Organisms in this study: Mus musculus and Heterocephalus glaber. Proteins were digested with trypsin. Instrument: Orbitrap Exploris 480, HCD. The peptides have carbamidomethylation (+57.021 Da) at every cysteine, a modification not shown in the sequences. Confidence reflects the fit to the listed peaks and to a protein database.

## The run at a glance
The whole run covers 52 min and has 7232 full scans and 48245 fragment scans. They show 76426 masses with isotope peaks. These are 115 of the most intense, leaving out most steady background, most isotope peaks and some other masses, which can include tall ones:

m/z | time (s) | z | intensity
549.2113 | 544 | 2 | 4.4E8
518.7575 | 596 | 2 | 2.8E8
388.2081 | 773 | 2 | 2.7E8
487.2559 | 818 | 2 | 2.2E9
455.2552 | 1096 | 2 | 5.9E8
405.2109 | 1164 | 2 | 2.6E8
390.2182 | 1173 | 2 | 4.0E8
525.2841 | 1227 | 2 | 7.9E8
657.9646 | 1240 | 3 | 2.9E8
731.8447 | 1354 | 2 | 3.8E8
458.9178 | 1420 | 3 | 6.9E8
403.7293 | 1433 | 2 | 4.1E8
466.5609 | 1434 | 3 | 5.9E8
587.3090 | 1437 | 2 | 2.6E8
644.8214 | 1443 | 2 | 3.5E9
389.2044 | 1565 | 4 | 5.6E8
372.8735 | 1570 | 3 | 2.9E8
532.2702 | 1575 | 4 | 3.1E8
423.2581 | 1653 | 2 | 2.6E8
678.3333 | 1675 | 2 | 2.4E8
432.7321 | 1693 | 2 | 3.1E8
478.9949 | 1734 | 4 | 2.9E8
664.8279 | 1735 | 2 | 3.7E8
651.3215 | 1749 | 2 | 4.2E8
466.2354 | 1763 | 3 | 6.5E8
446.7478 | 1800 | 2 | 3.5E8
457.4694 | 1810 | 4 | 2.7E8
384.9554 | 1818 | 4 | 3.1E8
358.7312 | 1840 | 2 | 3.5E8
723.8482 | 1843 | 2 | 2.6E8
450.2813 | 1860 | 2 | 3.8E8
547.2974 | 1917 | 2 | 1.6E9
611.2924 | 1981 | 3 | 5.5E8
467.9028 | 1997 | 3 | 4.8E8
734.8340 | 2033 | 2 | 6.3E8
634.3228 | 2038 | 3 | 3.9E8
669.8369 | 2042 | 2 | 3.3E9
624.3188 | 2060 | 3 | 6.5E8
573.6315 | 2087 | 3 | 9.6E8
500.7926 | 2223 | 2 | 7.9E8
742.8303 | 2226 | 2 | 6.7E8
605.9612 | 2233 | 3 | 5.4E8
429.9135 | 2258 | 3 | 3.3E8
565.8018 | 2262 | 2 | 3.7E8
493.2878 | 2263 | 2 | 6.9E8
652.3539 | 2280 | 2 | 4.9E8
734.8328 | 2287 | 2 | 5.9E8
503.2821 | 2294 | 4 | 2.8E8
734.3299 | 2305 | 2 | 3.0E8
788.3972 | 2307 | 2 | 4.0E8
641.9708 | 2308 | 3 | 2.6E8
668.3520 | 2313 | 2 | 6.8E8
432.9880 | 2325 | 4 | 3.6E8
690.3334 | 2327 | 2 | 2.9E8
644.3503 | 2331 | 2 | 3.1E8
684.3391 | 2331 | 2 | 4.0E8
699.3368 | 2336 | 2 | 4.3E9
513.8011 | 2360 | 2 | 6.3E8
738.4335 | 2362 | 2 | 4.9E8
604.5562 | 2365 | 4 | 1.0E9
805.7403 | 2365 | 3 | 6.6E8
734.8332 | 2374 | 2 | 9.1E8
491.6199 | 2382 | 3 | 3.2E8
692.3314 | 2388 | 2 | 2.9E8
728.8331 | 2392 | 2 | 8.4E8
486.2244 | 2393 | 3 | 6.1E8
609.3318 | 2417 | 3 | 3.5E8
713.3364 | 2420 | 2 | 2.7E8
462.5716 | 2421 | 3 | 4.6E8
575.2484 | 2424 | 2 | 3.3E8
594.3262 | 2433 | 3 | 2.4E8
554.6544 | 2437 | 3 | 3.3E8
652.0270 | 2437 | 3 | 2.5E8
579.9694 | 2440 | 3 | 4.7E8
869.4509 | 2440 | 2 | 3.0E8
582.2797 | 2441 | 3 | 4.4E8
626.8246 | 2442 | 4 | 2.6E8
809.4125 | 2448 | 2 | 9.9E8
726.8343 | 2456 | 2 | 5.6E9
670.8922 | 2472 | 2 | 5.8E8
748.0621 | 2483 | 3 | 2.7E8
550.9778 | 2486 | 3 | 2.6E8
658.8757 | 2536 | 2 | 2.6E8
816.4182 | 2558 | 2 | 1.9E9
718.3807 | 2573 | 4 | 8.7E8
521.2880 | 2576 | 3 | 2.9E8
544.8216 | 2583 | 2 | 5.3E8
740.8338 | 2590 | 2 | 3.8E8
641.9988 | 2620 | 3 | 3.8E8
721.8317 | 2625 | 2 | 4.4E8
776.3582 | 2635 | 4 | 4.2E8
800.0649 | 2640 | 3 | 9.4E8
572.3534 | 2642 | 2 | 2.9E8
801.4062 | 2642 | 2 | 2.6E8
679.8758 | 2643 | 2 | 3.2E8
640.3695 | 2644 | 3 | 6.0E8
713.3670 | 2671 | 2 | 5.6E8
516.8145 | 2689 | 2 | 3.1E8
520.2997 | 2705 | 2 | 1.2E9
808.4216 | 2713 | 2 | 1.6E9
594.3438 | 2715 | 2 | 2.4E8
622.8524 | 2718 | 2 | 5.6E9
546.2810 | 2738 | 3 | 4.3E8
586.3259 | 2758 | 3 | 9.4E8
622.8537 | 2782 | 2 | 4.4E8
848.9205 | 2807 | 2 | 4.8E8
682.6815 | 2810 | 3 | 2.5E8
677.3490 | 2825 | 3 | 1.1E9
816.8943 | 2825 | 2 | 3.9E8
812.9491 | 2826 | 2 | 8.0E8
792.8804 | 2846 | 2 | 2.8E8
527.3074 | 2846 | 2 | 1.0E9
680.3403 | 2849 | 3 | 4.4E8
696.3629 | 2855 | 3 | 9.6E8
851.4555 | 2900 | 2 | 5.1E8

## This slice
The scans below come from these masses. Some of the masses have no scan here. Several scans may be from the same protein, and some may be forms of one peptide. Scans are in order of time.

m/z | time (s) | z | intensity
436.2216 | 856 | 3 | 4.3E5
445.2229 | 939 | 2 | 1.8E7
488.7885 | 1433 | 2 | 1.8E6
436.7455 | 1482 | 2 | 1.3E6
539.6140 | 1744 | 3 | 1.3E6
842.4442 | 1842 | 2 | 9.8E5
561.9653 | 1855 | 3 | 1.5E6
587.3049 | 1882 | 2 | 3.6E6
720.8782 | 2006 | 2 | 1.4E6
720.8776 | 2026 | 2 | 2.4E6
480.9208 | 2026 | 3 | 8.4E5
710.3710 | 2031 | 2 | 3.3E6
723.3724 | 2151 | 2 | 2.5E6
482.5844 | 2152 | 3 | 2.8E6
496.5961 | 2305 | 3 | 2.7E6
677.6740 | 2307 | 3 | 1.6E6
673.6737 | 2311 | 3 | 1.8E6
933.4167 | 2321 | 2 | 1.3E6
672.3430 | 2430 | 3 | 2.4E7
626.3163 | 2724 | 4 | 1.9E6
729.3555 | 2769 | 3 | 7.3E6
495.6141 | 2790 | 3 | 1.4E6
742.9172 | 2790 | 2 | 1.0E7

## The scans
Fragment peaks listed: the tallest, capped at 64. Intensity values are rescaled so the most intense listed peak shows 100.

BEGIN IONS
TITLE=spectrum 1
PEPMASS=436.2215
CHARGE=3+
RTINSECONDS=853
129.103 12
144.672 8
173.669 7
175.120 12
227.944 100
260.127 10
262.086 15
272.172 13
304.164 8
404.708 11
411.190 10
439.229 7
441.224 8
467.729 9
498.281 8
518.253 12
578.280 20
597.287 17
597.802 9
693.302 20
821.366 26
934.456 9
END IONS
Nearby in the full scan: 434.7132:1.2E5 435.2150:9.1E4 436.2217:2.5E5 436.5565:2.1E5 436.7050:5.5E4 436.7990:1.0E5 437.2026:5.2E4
Peptide call: ISATLQDHHER
Assignment confidence: 99%
Protein: Vacuolar protein sorting-associated protein 51 homolog (Vps51, G5B6L9, Heterocephalus glaber)
Assignments:
y1	175.12
int. SAT	260.13
y2	304.16
y6++	411.19
y3	441.22
y7++	467.73
y8++	518.25
y4	578.28
y10++	597.29
y5	693.30
y6	821.37
y7	934.46

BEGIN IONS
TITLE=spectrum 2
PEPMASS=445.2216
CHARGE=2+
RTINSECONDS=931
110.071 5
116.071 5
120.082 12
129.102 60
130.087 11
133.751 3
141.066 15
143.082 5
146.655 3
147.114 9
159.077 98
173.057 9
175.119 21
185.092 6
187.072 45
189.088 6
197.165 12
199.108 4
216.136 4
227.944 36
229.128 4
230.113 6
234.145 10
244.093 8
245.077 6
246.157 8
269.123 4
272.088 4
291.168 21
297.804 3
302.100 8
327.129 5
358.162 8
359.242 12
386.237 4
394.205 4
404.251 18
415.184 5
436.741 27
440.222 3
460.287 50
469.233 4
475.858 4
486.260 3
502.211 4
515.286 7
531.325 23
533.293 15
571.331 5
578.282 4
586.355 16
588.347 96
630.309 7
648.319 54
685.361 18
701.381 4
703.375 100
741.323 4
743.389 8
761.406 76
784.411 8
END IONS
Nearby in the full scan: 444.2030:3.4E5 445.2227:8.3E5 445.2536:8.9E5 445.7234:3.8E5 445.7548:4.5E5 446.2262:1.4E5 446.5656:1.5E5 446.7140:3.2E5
Peptide call: DADGATLAR
Assignment confidence: 99%
Protein: Alpha-internexin (Ina, A0AAX6Q651, Heterocephalus glaber)
Assignments:
a2	159.08
int. DG	173.06
y1	175.12
b2	187.07
y2-NH3	229.13
int. GAT	230.11
int. ADG	244.09
y2	246.16
b3	302.10
y3	359.24
y4	460.29
y5	531.33
y6	588.35
y7-H2O	685.36
y7	703.38

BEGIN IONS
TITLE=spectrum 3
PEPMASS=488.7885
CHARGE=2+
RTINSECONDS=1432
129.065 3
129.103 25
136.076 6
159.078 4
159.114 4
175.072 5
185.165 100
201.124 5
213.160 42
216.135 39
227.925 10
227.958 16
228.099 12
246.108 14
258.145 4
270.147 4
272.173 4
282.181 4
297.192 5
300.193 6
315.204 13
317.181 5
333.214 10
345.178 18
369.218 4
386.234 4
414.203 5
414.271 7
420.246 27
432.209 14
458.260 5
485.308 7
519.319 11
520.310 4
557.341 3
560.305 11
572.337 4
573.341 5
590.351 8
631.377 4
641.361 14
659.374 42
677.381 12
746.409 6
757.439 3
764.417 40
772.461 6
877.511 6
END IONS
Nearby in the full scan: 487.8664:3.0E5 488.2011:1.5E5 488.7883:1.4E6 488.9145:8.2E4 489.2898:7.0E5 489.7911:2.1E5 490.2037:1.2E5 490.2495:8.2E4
Peptide call: VLSSAVSKVS
Assignment confidence: 99%
Protein: Alpha-internexin (Ina, A0AAX6Q651, Heterocephalus glaber)
Assignments:
int. SA	159.08
int. SS	175.07
a2	185.17
int. LS	201.12
b2	213.16
int. SK	216.14
int. SSA-H2O	228.10
int. SSA	246.11
int. SAV	258.15
b3-H2O	282.18
b3	300.19
y3-H2O	315.20
y3	333.21
int. SSAV	345.18
b4-H2O	369.22
int. VSKV	414.27
y4	420.25
b5	458.26
y5	519.32
y6-H2O	572.34
y6	590.35
y7-H2O	659.37
y7	677.38
y8-H2O	746.41
y8	764.42
b8	772.46
y9	877.51

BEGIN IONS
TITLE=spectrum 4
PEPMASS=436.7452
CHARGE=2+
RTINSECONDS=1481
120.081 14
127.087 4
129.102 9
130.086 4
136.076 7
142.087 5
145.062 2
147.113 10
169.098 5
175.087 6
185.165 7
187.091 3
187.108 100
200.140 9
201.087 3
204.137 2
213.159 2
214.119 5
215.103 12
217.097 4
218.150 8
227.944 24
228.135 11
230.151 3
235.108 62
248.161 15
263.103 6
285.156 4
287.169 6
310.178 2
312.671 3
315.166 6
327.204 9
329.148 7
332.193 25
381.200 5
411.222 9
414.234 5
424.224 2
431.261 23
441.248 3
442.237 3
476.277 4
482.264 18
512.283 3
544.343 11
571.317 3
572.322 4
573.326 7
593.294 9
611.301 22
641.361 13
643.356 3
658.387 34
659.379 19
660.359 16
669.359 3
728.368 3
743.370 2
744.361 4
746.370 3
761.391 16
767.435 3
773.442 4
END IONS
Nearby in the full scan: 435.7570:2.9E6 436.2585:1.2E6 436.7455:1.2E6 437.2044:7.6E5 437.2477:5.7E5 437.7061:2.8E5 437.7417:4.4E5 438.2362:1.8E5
Peptide call: DVNLVNAK
Assignment confidence: 99%
Protein: D-3-phosphoglycerate dehydrogenase (Phgdh, Q61753, Mus musculus)
Assignments:
y1-H2O	129.10
y1-NH3	130.09
y1	147.11
int. LV-CO	185.17
a2	187.11
y2-H2O	200.14
int. LV	213.16
int. VN	214.12
b2	215.10
y2	218.15
int. NL	228.14
int. VNA	285.16
y3-NH3	315.17
int. VNL	327.20
b3	329.15
y3	332.19
y4-NH3	414.23
b4-H2O	424.22
y4	431.26
int. NLVN	441.25
y5	544.34
y6-NH3	641.36
y6	658.39

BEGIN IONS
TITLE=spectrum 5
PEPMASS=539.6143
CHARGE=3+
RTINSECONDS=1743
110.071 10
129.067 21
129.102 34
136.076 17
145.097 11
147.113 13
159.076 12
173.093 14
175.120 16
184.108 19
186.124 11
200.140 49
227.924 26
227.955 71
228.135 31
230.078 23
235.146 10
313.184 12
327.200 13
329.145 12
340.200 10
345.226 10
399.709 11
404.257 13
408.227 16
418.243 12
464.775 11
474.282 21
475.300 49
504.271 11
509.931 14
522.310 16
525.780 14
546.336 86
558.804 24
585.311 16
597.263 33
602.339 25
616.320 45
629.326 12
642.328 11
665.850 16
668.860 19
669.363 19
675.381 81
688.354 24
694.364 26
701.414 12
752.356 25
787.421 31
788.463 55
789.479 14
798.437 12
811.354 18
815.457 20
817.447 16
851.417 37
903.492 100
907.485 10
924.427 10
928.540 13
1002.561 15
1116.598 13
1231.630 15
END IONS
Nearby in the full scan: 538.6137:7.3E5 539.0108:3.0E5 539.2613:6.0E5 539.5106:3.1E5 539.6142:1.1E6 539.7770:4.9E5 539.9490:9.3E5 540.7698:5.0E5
Peptide call: AGTGVDNVDLEAATRK
Assignment confidence: 99%
Protein: D-3-phosphoglycerate dehydrogenase (Phgdh, Q61753, Mus musculus)
Assignments:
b2	129.07
y1-H2O	129.10
int. AT-CO	145.10
y1	147.11
int. GT	159.08
int. AT	173.09
int. DN	230.08
int. VDN	329.15
y3	404.26
y4	475.30
y5	546.34
y10++	558.80
b7-H2O	597.26
y11++	616.32
y12++	665.85
y6	675.38
y13++	694.36
y7	788.46
b9-H2O	811.35
y8	903.49
y9	1002.56
y10	1116.60
y11	1231.63

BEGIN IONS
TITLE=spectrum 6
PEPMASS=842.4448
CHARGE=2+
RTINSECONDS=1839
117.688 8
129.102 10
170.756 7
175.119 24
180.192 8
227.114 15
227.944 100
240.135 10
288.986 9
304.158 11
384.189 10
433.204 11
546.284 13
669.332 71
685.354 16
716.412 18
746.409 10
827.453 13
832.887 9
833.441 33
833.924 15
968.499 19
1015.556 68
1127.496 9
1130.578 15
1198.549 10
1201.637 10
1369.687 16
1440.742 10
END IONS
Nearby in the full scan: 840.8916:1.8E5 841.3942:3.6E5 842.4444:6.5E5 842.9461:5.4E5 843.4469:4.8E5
Peptide call: SRAPAADGLELSQAAAR
Assignment confidence: 90%
Protein: Alpha-internexin (Ina, A0AAX6Q651, Heterocephalus glaber)
Assignments:
y1	175.12
b2-NH3	227.11
int. APA	240.14
b7	669.33
y14++	685.35
y7	716.41
parent-H2O++	833.44
parent-NH3++	833.92
y10	1015.56
y11	1130.58
y12	1201.64
y14	1369.69
y15	1440.74

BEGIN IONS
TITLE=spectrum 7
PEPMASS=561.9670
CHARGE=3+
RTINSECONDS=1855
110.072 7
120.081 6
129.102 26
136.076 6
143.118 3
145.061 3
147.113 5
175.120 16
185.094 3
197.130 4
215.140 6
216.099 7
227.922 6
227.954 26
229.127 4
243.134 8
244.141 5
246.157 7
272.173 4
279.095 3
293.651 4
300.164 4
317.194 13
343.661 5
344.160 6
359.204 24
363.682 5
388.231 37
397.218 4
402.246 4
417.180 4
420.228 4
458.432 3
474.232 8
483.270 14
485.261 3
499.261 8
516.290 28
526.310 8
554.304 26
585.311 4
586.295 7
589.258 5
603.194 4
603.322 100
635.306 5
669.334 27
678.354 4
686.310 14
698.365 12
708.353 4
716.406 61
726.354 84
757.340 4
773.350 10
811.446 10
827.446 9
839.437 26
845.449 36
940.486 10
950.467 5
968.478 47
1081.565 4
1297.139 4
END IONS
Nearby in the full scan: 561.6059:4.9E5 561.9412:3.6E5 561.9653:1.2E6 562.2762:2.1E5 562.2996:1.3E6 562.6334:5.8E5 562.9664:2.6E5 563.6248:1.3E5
The same neutral mass as scan 6, at another charge and at about the same time. Recurring here: that scan's b7, y1 and y7.
Peptide call: SRAPAADGLELSQAAAR
Assignment confidence: 99%
Protein: Alpha-internexin (Ina, A0AAX6Q651, Heterocephalus glaber)
Assignments:
y1	175.12
int. LE-CO	215.14
int. SQ	216.10
y2-NH3	229.13
int. LE	243.13
b2	244.14
y2	246.16
y6-NH3++	293.65
y3-NH3	300.16
y3	317.19
b8++	363.68
y4	388.23
b9++	420.23
b5	483.27
y5-NH3	499.26
y5	516.29
a6	526.31
b6	554.30
y6-H2O	585.31
y6-NH3	586.30
y6	603.32
b7	669.33
y7	716.41
b8	726.35
a9	811.45
y8-H2O	827.45
b9	839.44
y8	845.45
a10	940.49
b10-H2O	950.47
b10	968.48
b11	1081.57

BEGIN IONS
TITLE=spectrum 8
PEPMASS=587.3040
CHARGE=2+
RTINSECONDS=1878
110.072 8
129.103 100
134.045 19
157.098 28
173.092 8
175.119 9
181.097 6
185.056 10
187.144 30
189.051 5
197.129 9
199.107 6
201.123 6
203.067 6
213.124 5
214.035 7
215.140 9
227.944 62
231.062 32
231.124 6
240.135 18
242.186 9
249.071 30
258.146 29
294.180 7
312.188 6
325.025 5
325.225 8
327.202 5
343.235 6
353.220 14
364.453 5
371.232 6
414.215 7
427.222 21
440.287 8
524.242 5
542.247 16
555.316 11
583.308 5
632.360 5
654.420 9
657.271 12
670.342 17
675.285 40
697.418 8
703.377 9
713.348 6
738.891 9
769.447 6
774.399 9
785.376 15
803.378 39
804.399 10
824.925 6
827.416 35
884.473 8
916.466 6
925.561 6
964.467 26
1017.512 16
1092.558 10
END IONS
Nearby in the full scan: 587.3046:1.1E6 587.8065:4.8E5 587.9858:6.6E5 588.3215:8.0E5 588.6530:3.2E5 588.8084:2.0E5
Peptide call: GVTIKPTIDDD
Assignment confidence: 99%
Protein: protein-synthesizing GTPase (Eif2s3, A0AAX6QFS1, Heterocephalus glaber)
Assignments:
a2	129.10
y1	134.05
b2	157.10
int. PT-H2O	181.10
int. TI-CO	187.14
int. TI-H2O	197.13
int. PT	199.11
int. VT	201.12
int. TI	215.14
y2-H2O	231.06
b3-H2O	240.14
int. IK	242.19
y2	249.07
b3	258.15
int. KPT	327.20
a4	343.24
b4-H2O	353.22
b4	371.23
int. PTID	427.22
int. TIKP	440.29
int. PTIDD	542.25
y6-H2O	657.27
y6	675.29
y7-H2O	785.38
y7	803.38
y8	916.47
y9	1017.51

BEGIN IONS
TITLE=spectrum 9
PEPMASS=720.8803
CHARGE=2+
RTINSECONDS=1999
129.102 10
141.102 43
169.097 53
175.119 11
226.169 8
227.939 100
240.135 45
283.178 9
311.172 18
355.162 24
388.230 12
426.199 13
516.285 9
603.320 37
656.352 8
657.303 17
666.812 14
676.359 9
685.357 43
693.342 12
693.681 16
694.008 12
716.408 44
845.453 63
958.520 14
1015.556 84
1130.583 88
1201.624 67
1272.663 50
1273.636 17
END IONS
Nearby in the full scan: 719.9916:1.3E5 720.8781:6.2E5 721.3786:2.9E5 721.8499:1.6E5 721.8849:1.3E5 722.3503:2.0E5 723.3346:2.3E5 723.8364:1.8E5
Against scan 6, this peptide measures about 243.13 Da lighter. The peaks in common include scan 6's y1, y7, y10, y11, y12 and y14++. Moved by the same mass: that scan's b7 to 426.20 (b5 here).
Peptide call: APAADGLELSQAAAR
Assignment confidence: 99%
Protein: Alpha-internexin (Ina, A0AAX6Q651, Heterocephalus glaber)
Assignments:
a2	141.10
b2	169.10
y1	175.12
b3	240.14
a4	283.18
b4	311.17
int. PAAD	355.16
y4	388.23
b5	426.20
y5	516.29
y6	603.32
y14-H2O++	676.36
y14++	685.36
y7	716.41
y8	845.45
y9	958.52
y10	1015.56
y11	1130.58
y12	1201.62
y13	1272.66

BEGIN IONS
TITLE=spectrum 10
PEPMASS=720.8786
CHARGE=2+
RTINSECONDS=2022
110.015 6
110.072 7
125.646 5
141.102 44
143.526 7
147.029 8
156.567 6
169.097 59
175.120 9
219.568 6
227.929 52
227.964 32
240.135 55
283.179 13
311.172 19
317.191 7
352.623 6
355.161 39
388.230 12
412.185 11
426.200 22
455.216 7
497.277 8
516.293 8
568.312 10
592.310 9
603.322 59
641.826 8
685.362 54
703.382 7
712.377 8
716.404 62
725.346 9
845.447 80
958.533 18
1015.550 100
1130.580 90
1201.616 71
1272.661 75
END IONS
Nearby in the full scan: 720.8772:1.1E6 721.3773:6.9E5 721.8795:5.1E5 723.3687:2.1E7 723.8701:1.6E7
Same precursor as scan 9 and at about the same time. Shared peaks include scan 9's y7, y8, y9, y10, y11, y12, y13 and y14++.
Peptide call: APAADGLELSQAAAR
Assignment confidence: 99%
Protein: Alpha-internexin (Ina, A0AAX6Q651, Heterocephalus glaber)
Assignments:
a2	141.10
b2	169.10
y1	175.12
b3	240.14
a4	283.18
b4	311.17
y3	317.19
int. PAAD	355.16
y4	388.23
int. PAADG	412.19
b5	426.20
y5	516.29
y12-H2O++	592.31
y6	603.32
y14++	685.36
y7	716.40
b8	725.35
y8	845.45
y9	958.53
y10	1015.55
y11	1130.58
y12	1201.62
y13	1272.66

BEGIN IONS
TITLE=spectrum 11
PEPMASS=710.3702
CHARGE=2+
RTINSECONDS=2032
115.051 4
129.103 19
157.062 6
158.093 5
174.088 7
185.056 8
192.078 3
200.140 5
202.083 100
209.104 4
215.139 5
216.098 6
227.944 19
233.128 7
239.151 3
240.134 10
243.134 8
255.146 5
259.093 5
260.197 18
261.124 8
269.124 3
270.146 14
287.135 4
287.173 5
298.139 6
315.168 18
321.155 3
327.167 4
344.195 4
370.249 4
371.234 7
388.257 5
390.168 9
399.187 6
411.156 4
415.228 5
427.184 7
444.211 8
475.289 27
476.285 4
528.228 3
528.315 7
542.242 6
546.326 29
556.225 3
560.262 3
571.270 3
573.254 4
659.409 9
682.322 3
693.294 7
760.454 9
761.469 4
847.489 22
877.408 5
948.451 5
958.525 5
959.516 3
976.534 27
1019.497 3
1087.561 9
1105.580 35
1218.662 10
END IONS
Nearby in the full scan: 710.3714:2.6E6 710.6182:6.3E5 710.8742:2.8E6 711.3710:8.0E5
Peptide call: SNIEESTIASQKI
Assignment confidence: 99%
Protein: Alpha-internexin (Ina, A0AAX6Q651, Heterocephalus glaber)
Assignments:
a2	174.09
b2-NH3	185.06
b2	202.08
int. TI	215.14
int. SQ	216.10
int. IE	243.13
int. EE	259.09
y2	260.20
int. ASQ-H2O	269.12
int. ASQ	287.14
a3	287.17
b3-NH3	298.14
b3	315.17
int. SQK	344.20
y3-H2O	370.25
y3-NH3	371.23
y3	388.26
int. ASQK	415.23
b4-NH3	427.18
b4	444.21
y4	475.29
y5-H2O	528.32
y5	546.33
b5-NH3	556.23
b5	573.25
y6	659.41
y7	760.45
y8	847.49
y9-H2O	958.53
y9-NH3	959.52
y9	976.53
y10-H2O	1087.56
y10	1105.58
y11	1218.66

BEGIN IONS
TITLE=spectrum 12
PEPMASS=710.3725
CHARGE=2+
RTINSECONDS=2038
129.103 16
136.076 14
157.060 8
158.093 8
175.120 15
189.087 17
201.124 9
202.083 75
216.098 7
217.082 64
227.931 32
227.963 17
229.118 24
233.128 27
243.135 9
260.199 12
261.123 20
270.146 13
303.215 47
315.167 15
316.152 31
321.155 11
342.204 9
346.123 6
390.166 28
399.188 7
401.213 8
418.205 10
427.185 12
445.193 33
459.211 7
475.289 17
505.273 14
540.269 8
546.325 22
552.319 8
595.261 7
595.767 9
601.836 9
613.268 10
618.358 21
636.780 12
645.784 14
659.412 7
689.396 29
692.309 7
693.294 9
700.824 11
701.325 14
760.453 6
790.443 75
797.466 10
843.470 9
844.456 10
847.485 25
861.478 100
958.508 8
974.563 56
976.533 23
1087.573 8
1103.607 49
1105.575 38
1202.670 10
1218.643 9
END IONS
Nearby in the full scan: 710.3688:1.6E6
The same precursor as scan 11 and at about the same time. Shared peaks include that scan's y2, y4, y5, y6, y7, y8, y9 and y10.
Peptide call: SNIEESTIASQKI
Assignment confidence: 99%
Protein: Alpha-internexin (Ina, A0AAX6Q651, Heterocephalus glaber)
Assignments:
b2	202.08
y2	260.20
b3	315.17
int. EES	346.12
b4-NH3	427.19
int. IEES	459.21
y4	475.29
y5	546.33
y6	659.41
y7	760.45
y8	847.49
y9	976.53
y10-H2O	1087.57
y10	1105.58

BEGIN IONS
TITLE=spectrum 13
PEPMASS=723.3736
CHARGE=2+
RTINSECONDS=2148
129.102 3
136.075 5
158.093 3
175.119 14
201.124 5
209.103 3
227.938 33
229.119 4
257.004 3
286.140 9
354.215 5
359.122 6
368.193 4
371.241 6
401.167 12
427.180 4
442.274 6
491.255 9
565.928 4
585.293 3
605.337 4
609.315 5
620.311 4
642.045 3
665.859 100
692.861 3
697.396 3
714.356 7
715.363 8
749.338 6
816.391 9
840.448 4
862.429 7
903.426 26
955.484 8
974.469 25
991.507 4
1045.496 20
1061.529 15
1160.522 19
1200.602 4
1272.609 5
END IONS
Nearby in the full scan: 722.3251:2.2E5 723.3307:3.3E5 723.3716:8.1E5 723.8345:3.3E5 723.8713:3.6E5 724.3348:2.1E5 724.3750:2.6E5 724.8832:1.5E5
Peptide call: DLRAQLEEASSAR
Assignment confidence: 99%
Protein: Alpha-internexin (Ina, A0AAX6Q651, Heterocephalus glaber)
Assignments:
y1-NH3	158.09
y1	175.12
a2	201.12
b2	229.12
b3-NH3	368.19
y5	491.26
y11++	609.32
y6	620.31
y12++	665.86
b6	697.40
parent-H2O++	714.36
y7	749.34
y8	862.43
b8	955.48
y10	1061.53
b11	1200.60

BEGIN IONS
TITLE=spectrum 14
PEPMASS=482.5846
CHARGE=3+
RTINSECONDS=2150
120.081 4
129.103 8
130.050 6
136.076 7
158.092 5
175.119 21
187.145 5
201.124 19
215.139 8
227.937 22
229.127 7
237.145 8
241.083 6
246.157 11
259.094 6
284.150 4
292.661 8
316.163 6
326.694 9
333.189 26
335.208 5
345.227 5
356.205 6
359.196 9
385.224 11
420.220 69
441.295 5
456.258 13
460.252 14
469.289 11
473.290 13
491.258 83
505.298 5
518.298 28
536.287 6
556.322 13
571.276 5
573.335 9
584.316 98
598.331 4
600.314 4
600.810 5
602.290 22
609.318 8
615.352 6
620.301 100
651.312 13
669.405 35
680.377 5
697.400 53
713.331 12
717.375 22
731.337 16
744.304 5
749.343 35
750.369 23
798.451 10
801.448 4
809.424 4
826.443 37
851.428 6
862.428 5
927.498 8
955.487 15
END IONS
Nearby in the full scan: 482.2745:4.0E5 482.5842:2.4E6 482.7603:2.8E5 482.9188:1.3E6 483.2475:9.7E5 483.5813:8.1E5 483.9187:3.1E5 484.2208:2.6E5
Same neutral mass as scan 13, in a different charge state and at about the same time. Recurring here: that scan's b6, b8, y1, y5, y6, y7, y8 and y11++.
Peptide call: DLRAQLEEASSAR
Assignment confidence: 99%
Protein: Alpha-internexin (Ina, A0AAX6Q651, Heterocephalus glaber)
Assignments:
y1-NH3	158.09
y1	175.12
a2	201.12
y2-NH3	229.13
int. EE-H2O	241.08
y2	246.16
int. EE	259.09
b5-NH3++	284.15
b5++	292.66
y3-NH3	316.16
y3	333.19
int. RAQ	356.21
b3	385.22
y4	420.22
b4	456.26
int. LRAQ	469.29
y5	491.26
a5	556.32
b5	584.32
y11-H2O++	600.31
y11-H2O++ 13C	600.81
y6-H2O	602.29
y11++	609.32
y6	620.30
a6	669.41
b6-NH3	680.38
b6	697.40
y7-H2O	731.34
y7	749.34
a7	798.45
b7-NH3	809.42
b7	826.44
y8	862.43
b8	955.49

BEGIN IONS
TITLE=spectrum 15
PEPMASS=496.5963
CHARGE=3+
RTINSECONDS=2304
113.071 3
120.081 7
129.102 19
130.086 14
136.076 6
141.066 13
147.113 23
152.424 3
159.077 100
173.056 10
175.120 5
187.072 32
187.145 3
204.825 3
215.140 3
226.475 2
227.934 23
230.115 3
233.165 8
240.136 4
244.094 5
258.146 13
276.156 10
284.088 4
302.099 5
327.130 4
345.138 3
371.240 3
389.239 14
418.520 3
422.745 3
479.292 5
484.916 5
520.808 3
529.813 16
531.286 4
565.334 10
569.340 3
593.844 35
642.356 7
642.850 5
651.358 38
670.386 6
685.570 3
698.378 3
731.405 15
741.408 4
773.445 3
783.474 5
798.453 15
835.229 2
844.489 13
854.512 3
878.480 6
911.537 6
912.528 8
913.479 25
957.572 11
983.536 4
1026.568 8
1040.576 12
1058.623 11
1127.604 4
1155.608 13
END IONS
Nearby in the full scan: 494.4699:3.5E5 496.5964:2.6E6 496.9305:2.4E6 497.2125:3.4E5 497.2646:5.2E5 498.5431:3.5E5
Relative to scan 2, the neutral mass is about 598.34 Da heavier. Shared peaks include that scan's b2 and b3. Shifted by that mass: scan 2's y1 to 773.45 (y6 here), y2 to 844.49 (y7 here), y3 to 957.57 (y8 here), y4 to 1058.62 (y9 here).
Peptide call: DADGATLARLDLEK
Assignment confidence: 99%
Protein: Alpha-internexin (Ina, A0AAX6Q651, Heterocephalus glaber)
Assignments:
y1-H2O	129.10
y1-NH3	130.09
y1	147.11
a2	159.08
int. DG	173.06
b2	187.07
int. TL-CO	187.15
int. TL	215.14
int. GAT	230.12
int. ADG	244.09
y2-H2O	258.15
y2	276.16
b3-H2O	284.09
b3	302.10
y3	389.24
y7++	422.75
y8++	479.29
y9-H2O++	520.81
y9++	529.81
y10++	565.33
y11++	593.84
y12-H2O++	642.36
y12-NH3++	642.85
y12++	651.36
y6	773.45
y7	844.49
y8	957.57
y9	1058.62

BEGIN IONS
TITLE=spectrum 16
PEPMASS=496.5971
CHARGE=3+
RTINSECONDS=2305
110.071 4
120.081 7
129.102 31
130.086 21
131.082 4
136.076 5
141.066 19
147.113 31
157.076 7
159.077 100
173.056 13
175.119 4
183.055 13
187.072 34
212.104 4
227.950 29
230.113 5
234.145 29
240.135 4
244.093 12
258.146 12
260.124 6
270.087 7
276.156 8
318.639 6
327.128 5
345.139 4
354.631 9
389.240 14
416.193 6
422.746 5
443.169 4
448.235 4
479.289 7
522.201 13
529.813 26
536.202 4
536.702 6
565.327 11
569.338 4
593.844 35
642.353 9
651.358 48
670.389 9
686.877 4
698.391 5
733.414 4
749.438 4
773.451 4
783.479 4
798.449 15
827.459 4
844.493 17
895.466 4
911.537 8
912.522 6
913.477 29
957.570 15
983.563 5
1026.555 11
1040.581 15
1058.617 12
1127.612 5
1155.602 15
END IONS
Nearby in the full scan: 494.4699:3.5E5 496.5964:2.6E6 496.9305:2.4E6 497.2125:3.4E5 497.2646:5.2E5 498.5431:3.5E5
Same precursor as scan 15 and at about the same time. Recurring here: scan 15's y7++, y8, y8++, y9, y9++, y10++, y11++ and y12++.
Peptide call: DADGATLARLDLEK
Assignment confidence: 99%
Protein: Alpha-internexin (Ina, A0AAX6Q651, Heterocephalus glaber)
Assignments:
y1-H2O	129.10
y1-NH3	130.09
y1	147.11
a2	159.08
int. DG	173.06
b2	187.07
int. GAT-H2O	212.10
int. GAT	230.11
int. ADG	244.09
y2-H2O	258.15
y2	276.16
int. DGAT	345.14
y3	389.24
y7++	422.75
y8++	479.29
y9++	529.81
y10++	565.33
y11++	593.84
y12-H2O++	642.35
y12++	651.36
y13++	686.88
y6	773.45
y7-NH3	827.46
y7	844.49
y8	957.57
y9	1058.62

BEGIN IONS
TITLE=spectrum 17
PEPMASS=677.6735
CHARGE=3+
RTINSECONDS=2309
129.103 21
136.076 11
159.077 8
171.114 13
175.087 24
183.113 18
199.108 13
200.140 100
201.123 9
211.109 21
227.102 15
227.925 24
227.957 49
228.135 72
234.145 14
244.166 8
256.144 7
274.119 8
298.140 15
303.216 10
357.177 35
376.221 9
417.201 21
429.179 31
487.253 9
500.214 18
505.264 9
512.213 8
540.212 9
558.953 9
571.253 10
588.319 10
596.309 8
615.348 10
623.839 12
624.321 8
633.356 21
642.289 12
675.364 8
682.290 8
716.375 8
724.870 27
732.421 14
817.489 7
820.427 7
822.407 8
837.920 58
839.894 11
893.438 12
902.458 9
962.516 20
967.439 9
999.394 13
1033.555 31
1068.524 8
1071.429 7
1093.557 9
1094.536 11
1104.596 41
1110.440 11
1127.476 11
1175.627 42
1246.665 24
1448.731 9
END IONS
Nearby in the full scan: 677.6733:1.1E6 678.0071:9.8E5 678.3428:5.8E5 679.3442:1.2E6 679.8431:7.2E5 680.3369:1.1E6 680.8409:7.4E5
Peptide call: NLEPEW[Oxidation]AAAATEVKEQTK
Assignment confidence: 90%
Protein: Protein disulfide-isomerase A6 (Pdia6, Q922R8, Mus musculus)
Assignments:
y1-H2O	129.10
int. EP-CO	199.11
a2	200.14
b2-NH3	211.11
int. EP	227.10
b2	228.14
int. W[Oxidation]A	274.12
b3	357.18
y3	376.22
int. PEW[Oxidation]	429.18
y4-H2O	487.25
int. PEW[Oxidation]A	500.21
y4	505.26
y15+++	558.95
int. PEW[Oxidation]AA	571.25
y11++	588.32
y5-H2O	615.35
y12++	623.84
y5	633.36
int. PEW[Oxidation]AAA	642.29
y13++	724.87
y6	732.42
y15++	837.92
y16-H2O++	893.44
y8	962.52
y9	1033.56
y10	1104.60
y11	1175.63
y12	1246.67
y13	1448.73

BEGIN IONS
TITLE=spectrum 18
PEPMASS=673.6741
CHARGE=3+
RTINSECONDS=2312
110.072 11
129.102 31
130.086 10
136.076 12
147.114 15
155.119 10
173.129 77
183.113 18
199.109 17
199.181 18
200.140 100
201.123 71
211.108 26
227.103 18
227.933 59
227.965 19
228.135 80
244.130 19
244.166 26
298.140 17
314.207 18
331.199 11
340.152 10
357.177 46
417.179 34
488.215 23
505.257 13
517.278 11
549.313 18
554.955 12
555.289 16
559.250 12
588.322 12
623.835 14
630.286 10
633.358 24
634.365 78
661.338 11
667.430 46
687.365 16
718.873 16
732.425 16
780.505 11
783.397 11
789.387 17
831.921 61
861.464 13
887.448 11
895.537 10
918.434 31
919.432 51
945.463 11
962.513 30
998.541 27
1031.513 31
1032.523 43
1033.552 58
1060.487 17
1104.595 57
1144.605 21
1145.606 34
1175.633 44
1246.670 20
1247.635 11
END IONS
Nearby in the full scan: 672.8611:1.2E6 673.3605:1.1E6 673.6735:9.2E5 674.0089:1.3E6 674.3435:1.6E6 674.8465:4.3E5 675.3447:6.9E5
Against scan 17, this peptide measures about 12.00 Da lighter. Shared peaks include scan 17's y6, y8, y9, y10, y11, y11++, y12 and y12++. Shifted by that mass, divided by the ion's charge: scan 17's y13++ to 718.87, y15++ to 831.92.
Peptide call: NLEPEW[Trp->Kynurenin]AAAATEVKEQTK
Assignment confidence: 90%
Protein: Protein disulfide-isomerase A6 (Pdia6, Q922R8, Mus musculus)
Assignments:
y1-H2O	129.10
y1-NH3	130.09
y1	147.11
int. EP-CO	199.11
a2	200.14
b2-NH3	211.11
int. EP	227.10
b2	228.14
y4-H2O++	244.13
b3-NH3	340.15
b3	357.18
int. PEW[Trp->Kynurenin]	417.18
int. PEW[Trp->Kynurenin]A	488.22
y4	505.26
y9++	517.28
int. PEW[Trp->Kynurenin]AA	559.25
y11++	588.32
y12++	623.84
int. PEW[Trp->Kynurenin]AAA	630.29
y5	633.36
y13++	718.87
y6	732.43
y14++	783.40
y15++	831.92
y7	861.46
y16-H2O++	887.45
y8	962.51
y9	1033.55
y10	1104.60
y11	1175.63
y12	1246.67

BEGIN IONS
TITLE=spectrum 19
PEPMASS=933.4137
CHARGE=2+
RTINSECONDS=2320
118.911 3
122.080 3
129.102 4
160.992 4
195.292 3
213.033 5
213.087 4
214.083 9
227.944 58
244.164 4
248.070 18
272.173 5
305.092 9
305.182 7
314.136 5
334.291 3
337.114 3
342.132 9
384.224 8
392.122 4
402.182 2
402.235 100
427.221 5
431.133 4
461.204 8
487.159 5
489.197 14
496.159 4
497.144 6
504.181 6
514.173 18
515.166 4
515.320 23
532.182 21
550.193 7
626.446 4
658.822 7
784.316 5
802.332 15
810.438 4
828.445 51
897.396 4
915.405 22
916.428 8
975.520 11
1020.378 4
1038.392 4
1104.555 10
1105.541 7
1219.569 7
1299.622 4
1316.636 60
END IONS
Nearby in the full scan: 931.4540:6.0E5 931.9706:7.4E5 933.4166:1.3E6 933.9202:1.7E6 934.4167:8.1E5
Peptide call: SCGSGTPDEFPTDIPGTK
Assignment confidence: 99%
Protein: protein-synthesizing GTPase (Eif2s3, A0AAX6QFS1, Heterocephalus glaber)
Assignments:
y1-H2O	129.10
int. PD	213.09
b2	248.07
b3	305.09
y3	305.18
int. TPD	314.14
int. PDE	342.13
y4-H2O	384.22
b4	392.12
y4	402.24
int. PTDI	427.22
b5-H2O	431.13
int. FPTD	461.20
int. PDEF	489.20
y5	515.32
b6-H2O	532.18
b6	550.19
y12++	658.82
y8-H2O	810.44
y8	828.45
y9	975.52
b10-H2O	1020.38
b10	1038.39
y10	1104.56
y12-NH3	1299.62
y12	1316.64

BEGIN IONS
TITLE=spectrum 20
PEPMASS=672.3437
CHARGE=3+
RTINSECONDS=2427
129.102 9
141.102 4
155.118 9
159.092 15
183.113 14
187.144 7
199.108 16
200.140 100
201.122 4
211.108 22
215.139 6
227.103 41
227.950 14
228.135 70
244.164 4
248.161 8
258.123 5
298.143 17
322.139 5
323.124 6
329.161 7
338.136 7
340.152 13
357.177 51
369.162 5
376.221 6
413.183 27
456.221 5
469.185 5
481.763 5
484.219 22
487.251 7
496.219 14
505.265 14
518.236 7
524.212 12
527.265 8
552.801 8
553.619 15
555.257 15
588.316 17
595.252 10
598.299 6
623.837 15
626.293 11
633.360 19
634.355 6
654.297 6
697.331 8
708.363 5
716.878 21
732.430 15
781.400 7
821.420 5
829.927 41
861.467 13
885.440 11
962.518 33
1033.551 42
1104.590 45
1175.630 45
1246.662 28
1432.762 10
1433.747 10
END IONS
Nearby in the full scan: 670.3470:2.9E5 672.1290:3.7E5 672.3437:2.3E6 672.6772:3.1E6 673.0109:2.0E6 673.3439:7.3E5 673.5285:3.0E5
Relative to scan 18, the neutral mass is about 3.99 Da lighter. The peaks in common include scan 18's y7, y8, y9, y10, y11, y11++, y12 and y12++. Moved by the same mass, divided by the ion's charge: that scan's y13++ to 716.88, y14++ to 781.40, y15++ to 829.93.
Peptide call: NLEPEWAAAATEVKEQTK
Assignment confidence: 99%
Protein: Protein disulfide-isomerase A6 (Pdia6, Q922R8, Mus musculus)
Assignments:
y1-H2O	129.10
immonium W	159.09
int. EP-CO	199.11
a2	200.14
b2-NH3	211.11
int. EP	227.10
b2	228.14
y2	248.16
int. WA	258.12
int. WAA	329.16
b3-NH3	340.15
b3	357.18
y3	376.22
int. PEW	413.18
y8++	481.76
int. PEWA	484.22
y4-H2O	487.25
y4	505.27
y10++	552.80
y15+++	553.62
int. PEWAA	555.26
y11++	588.32
y12++	623.84
int. PEWAAA	626.29
y5	633.36
y13-NH3++	708.36
y13++	716.88
y6	732.43
y14++	781.40
y15-NH3++	821.42
y15++	829.93
y7	861.47
y16-H2O++	885.44
y8	962.52
y9	1033.55
y10	1104.59
y11	1175.63
y12	1246.66
y13	1432.76

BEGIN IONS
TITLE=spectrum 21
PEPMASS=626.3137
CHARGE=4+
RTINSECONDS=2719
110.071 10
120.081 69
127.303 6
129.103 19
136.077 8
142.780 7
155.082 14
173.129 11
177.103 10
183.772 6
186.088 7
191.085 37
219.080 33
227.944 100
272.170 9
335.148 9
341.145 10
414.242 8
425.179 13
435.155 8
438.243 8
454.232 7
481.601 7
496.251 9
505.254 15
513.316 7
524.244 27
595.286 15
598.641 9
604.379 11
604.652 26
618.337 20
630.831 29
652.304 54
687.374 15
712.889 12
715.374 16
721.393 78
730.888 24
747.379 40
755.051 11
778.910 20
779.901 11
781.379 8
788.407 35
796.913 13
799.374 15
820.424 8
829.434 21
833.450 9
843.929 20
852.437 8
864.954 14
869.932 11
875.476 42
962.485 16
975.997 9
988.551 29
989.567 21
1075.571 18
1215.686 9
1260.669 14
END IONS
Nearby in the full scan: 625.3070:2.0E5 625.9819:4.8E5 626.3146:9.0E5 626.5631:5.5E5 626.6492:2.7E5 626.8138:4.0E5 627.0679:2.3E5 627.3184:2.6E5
Peptide call: HSAEVAGFQDSIGQLENDLRSTK
Assignment confidence: 99%
Protein: Alpha-internexin (Ina, A0AAX6Q651, Heterocephalus glaber)
Assignments:
immonium H	110.07
immonium F	120.08
y1-H2O	129.10
b4	425.18
a5	496.25
b5	524.24
b6	595.29
y5	604.38
y11++	630.83
b7	652.30
y12++	687.37
y13++	730.89
y14-NH3++	779.90
y14++	788.41
b8	799.37
y7	833.45
y15-NH3++	843.93
y15++	852.44
y8	962.49
y9	1075.57
y11	1260.67
Likely co-fragmented peptide: M[Oxidation]ATDPENIIKEIAVCR (3+), giving b2 219.08, y2 335.15, b4 435.16, y4 505.25, y5 618.34, y6 747.38, y7 875.48, y10 1215.69

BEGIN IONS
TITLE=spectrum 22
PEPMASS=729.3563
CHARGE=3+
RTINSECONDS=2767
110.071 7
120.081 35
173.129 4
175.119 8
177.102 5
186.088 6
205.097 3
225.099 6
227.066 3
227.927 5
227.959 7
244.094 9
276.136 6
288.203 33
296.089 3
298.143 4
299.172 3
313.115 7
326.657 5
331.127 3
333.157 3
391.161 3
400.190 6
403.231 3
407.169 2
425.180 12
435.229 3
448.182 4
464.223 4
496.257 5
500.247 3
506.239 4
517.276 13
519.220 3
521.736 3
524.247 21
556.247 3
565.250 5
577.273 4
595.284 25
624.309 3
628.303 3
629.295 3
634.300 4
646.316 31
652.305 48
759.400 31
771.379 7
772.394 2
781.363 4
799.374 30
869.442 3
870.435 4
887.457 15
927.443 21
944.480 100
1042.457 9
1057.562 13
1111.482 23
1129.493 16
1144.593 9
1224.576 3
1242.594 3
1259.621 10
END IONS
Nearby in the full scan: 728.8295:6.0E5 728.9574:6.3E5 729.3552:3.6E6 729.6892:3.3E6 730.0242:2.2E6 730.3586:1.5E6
Against scan 21, the neutral mass is about 316.18 Da lighter. The peaks in common include scan 21's b4, b5, b6, b7 and b8. Moved by the same mass: that scan's y5 to 288.20 (y2 here), y7 to 517.28 (y4 here), y8 to 646.32 (y5 here), y9 to 759.40 (y6 here), y11 to 944.48 (y8 here).
Peptide call: HSAEVAGFQDSIGQLENDLR
Assignment confidence: 99%
Protein: Alpha-internexin (Ina, A0AAX6Q651, Heterocephalus glaber)
Assignments:
immonium H	110.07
immonium F	120.08
y1	175.12
int. GF-CO	177.10
int. GQ	186.09
int. GF	205.10
b2	225.10
int. QD	244.09
int. FQ	276.14
y2	288.20
b6++	298.14
int. IGQ	299.17
int. QDS-H2O	313.12
b7++	326.66
int. QDS	331.13
int. GFQ	333.16
int. FQD	391.16
b8++	400.19
y3	403.23
b4-H2O	407.17
b4	425.18
y7-H2O++	435.23
int. GFQD	448.18
b9++	464.22
y4-NH3	500.25
b5-H2O	506.24
y4	517.28
b10++	521.74
b5	524.25
b11-H2O++	556.25
b11++	565.25
b6-H2O	577.27
b6	595.28
a7	624.31
y5-H2O	628.30
y5-NH3	629.30
b7-H2O	634.30
y5	646.32
b7	652.31
y6	759.40
a8	771.38
b8-H2O	781.36
b8	799.37
y7-H2O	869.44
y7-NH3	870.44
y7	887.46
b9	927.44
y8	944.48
b10	1042.46
y9	1057.56
b11-H2O	1111.48
b11	1129.49
y10	1144.59
b12-H2O	1224.58
y11	1259.62

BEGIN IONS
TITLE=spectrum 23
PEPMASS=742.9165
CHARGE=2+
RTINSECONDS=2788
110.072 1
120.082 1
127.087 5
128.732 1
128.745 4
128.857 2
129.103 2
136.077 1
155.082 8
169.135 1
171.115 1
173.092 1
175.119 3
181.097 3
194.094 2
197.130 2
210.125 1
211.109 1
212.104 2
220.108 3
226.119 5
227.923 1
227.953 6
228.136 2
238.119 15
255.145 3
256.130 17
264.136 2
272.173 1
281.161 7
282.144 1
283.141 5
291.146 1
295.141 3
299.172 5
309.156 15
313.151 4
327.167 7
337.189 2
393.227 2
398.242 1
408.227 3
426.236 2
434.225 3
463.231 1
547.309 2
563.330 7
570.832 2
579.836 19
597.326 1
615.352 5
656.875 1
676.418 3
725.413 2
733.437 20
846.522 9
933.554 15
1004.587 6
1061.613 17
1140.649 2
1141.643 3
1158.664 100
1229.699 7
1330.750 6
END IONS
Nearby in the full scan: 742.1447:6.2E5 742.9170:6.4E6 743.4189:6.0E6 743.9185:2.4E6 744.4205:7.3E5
Peptide call: GPTAPGASIGLGLAFR
Assignment confidence: 99%
Protein: Alpha-internexin (Ina, A0AAX6Q651, Heterocephalus glaber)
Assignments:
immonium F	120.08
a2	127.09
b2	155.08
int. IG	171.12
int. TA	173.09
y1	175.12
int. APG	226.12
a3	228.14
b3-H2O	238.12
b3	256.13
a4	299.17
b4-H2O	309.16
int. PGAS	313.15
b4	327.17
y3	393.23
int. PGASI	426.24
b6-H2O	463.23
y5	563.33
y12-H2O++	570.83
y12++	579.84
y13++	615.35
y14-H2O++	656.88
y6	676.42
y7	733.44
y8	846.52
y9	933.55
y10	1004.59
y11	1061.61
y12-H2O	1140.65
y12-NH3	1141.64
y12	1158.66
y13	1229.70
y14	1330.75

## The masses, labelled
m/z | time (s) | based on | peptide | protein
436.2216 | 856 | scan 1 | ISATLQDHHER | Vps51
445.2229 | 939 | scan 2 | DADGATLAR | Ina
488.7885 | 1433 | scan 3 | VLSSAVSKVS | Ina
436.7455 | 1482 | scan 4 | DVNLVNAK | Phgdh
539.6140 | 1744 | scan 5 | AGTGVDNVDLEAATRK | Phgdh
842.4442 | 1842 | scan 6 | SRAPAADGLELSQAAAR | Ina
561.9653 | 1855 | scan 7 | SRAPAADGLELSQAAAR | Ina
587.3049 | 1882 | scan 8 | GVTIKPTIDDD | Eif2s3
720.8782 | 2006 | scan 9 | APAADGLELSQAAAR | Ina
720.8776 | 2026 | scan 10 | APAADGLELSQAAAR | Ina
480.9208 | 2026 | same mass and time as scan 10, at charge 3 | APAADGLELSQAAAR | Ina
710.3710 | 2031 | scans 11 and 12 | SNIEESTIASQKI | Ina
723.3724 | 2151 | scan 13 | DLRAQLEEASSAR | Ina
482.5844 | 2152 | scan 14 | DLRAQLEEASSAR | Ina
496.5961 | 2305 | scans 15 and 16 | DADGATLARLDLEK | Ina
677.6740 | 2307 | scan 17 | NLEPEW[Oxidation]AAAATEVKEQTK | Pdia6
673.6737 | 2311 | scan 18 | NLEPEW[Trp->Kynurenin]AAAATEVKEQTK | Pdia6
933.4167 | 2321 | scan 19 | SCGSGTPDEFPTDIPGTK | Eif2s3
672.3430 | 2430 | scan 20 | NLEPEWAAAATEVKEQTK | Pdia6
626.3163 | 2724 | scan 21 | HSAEVAGFQDSIGQLENDLRSTK | Ina
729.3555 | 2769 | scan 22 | HSAEVAGFQDSIGQLENDLR | Ina
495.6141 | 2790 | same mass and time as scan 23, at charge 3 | GPTAPGASIGLGLAFR | Ina
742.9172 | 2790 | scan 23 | GPTAPGASIGLGLAFR | Ina

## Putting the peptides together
- Scans 2, 3, 6, 7, 9, 10, 11, 12, 13, 14, 15, 16, 21, 22 and 23: 10 peptides of Alpha-internexin (Ina, A0AAX6Q651, Heterocephalus glaber). These scans cover residues 45-77, 143-155, 196-209, 341-363, 425-434 and 481-493 of its 493 residues.
- Scans 4 and 5: 2 peptides of D-3-phosphoglycerate dehydrogenase (Phgdh, Q61753, Mus musculus). These scans cover residues 76-91 and 387-394 of its 533 residues.
- Scans 8 and 19: 2 peptides of protein-synthesizing GTPase (Eif2s3, A0AAX6QFS1, Heterocephalus glaber). These scans cover residues 104-121 and 462-472 of its 472 residues.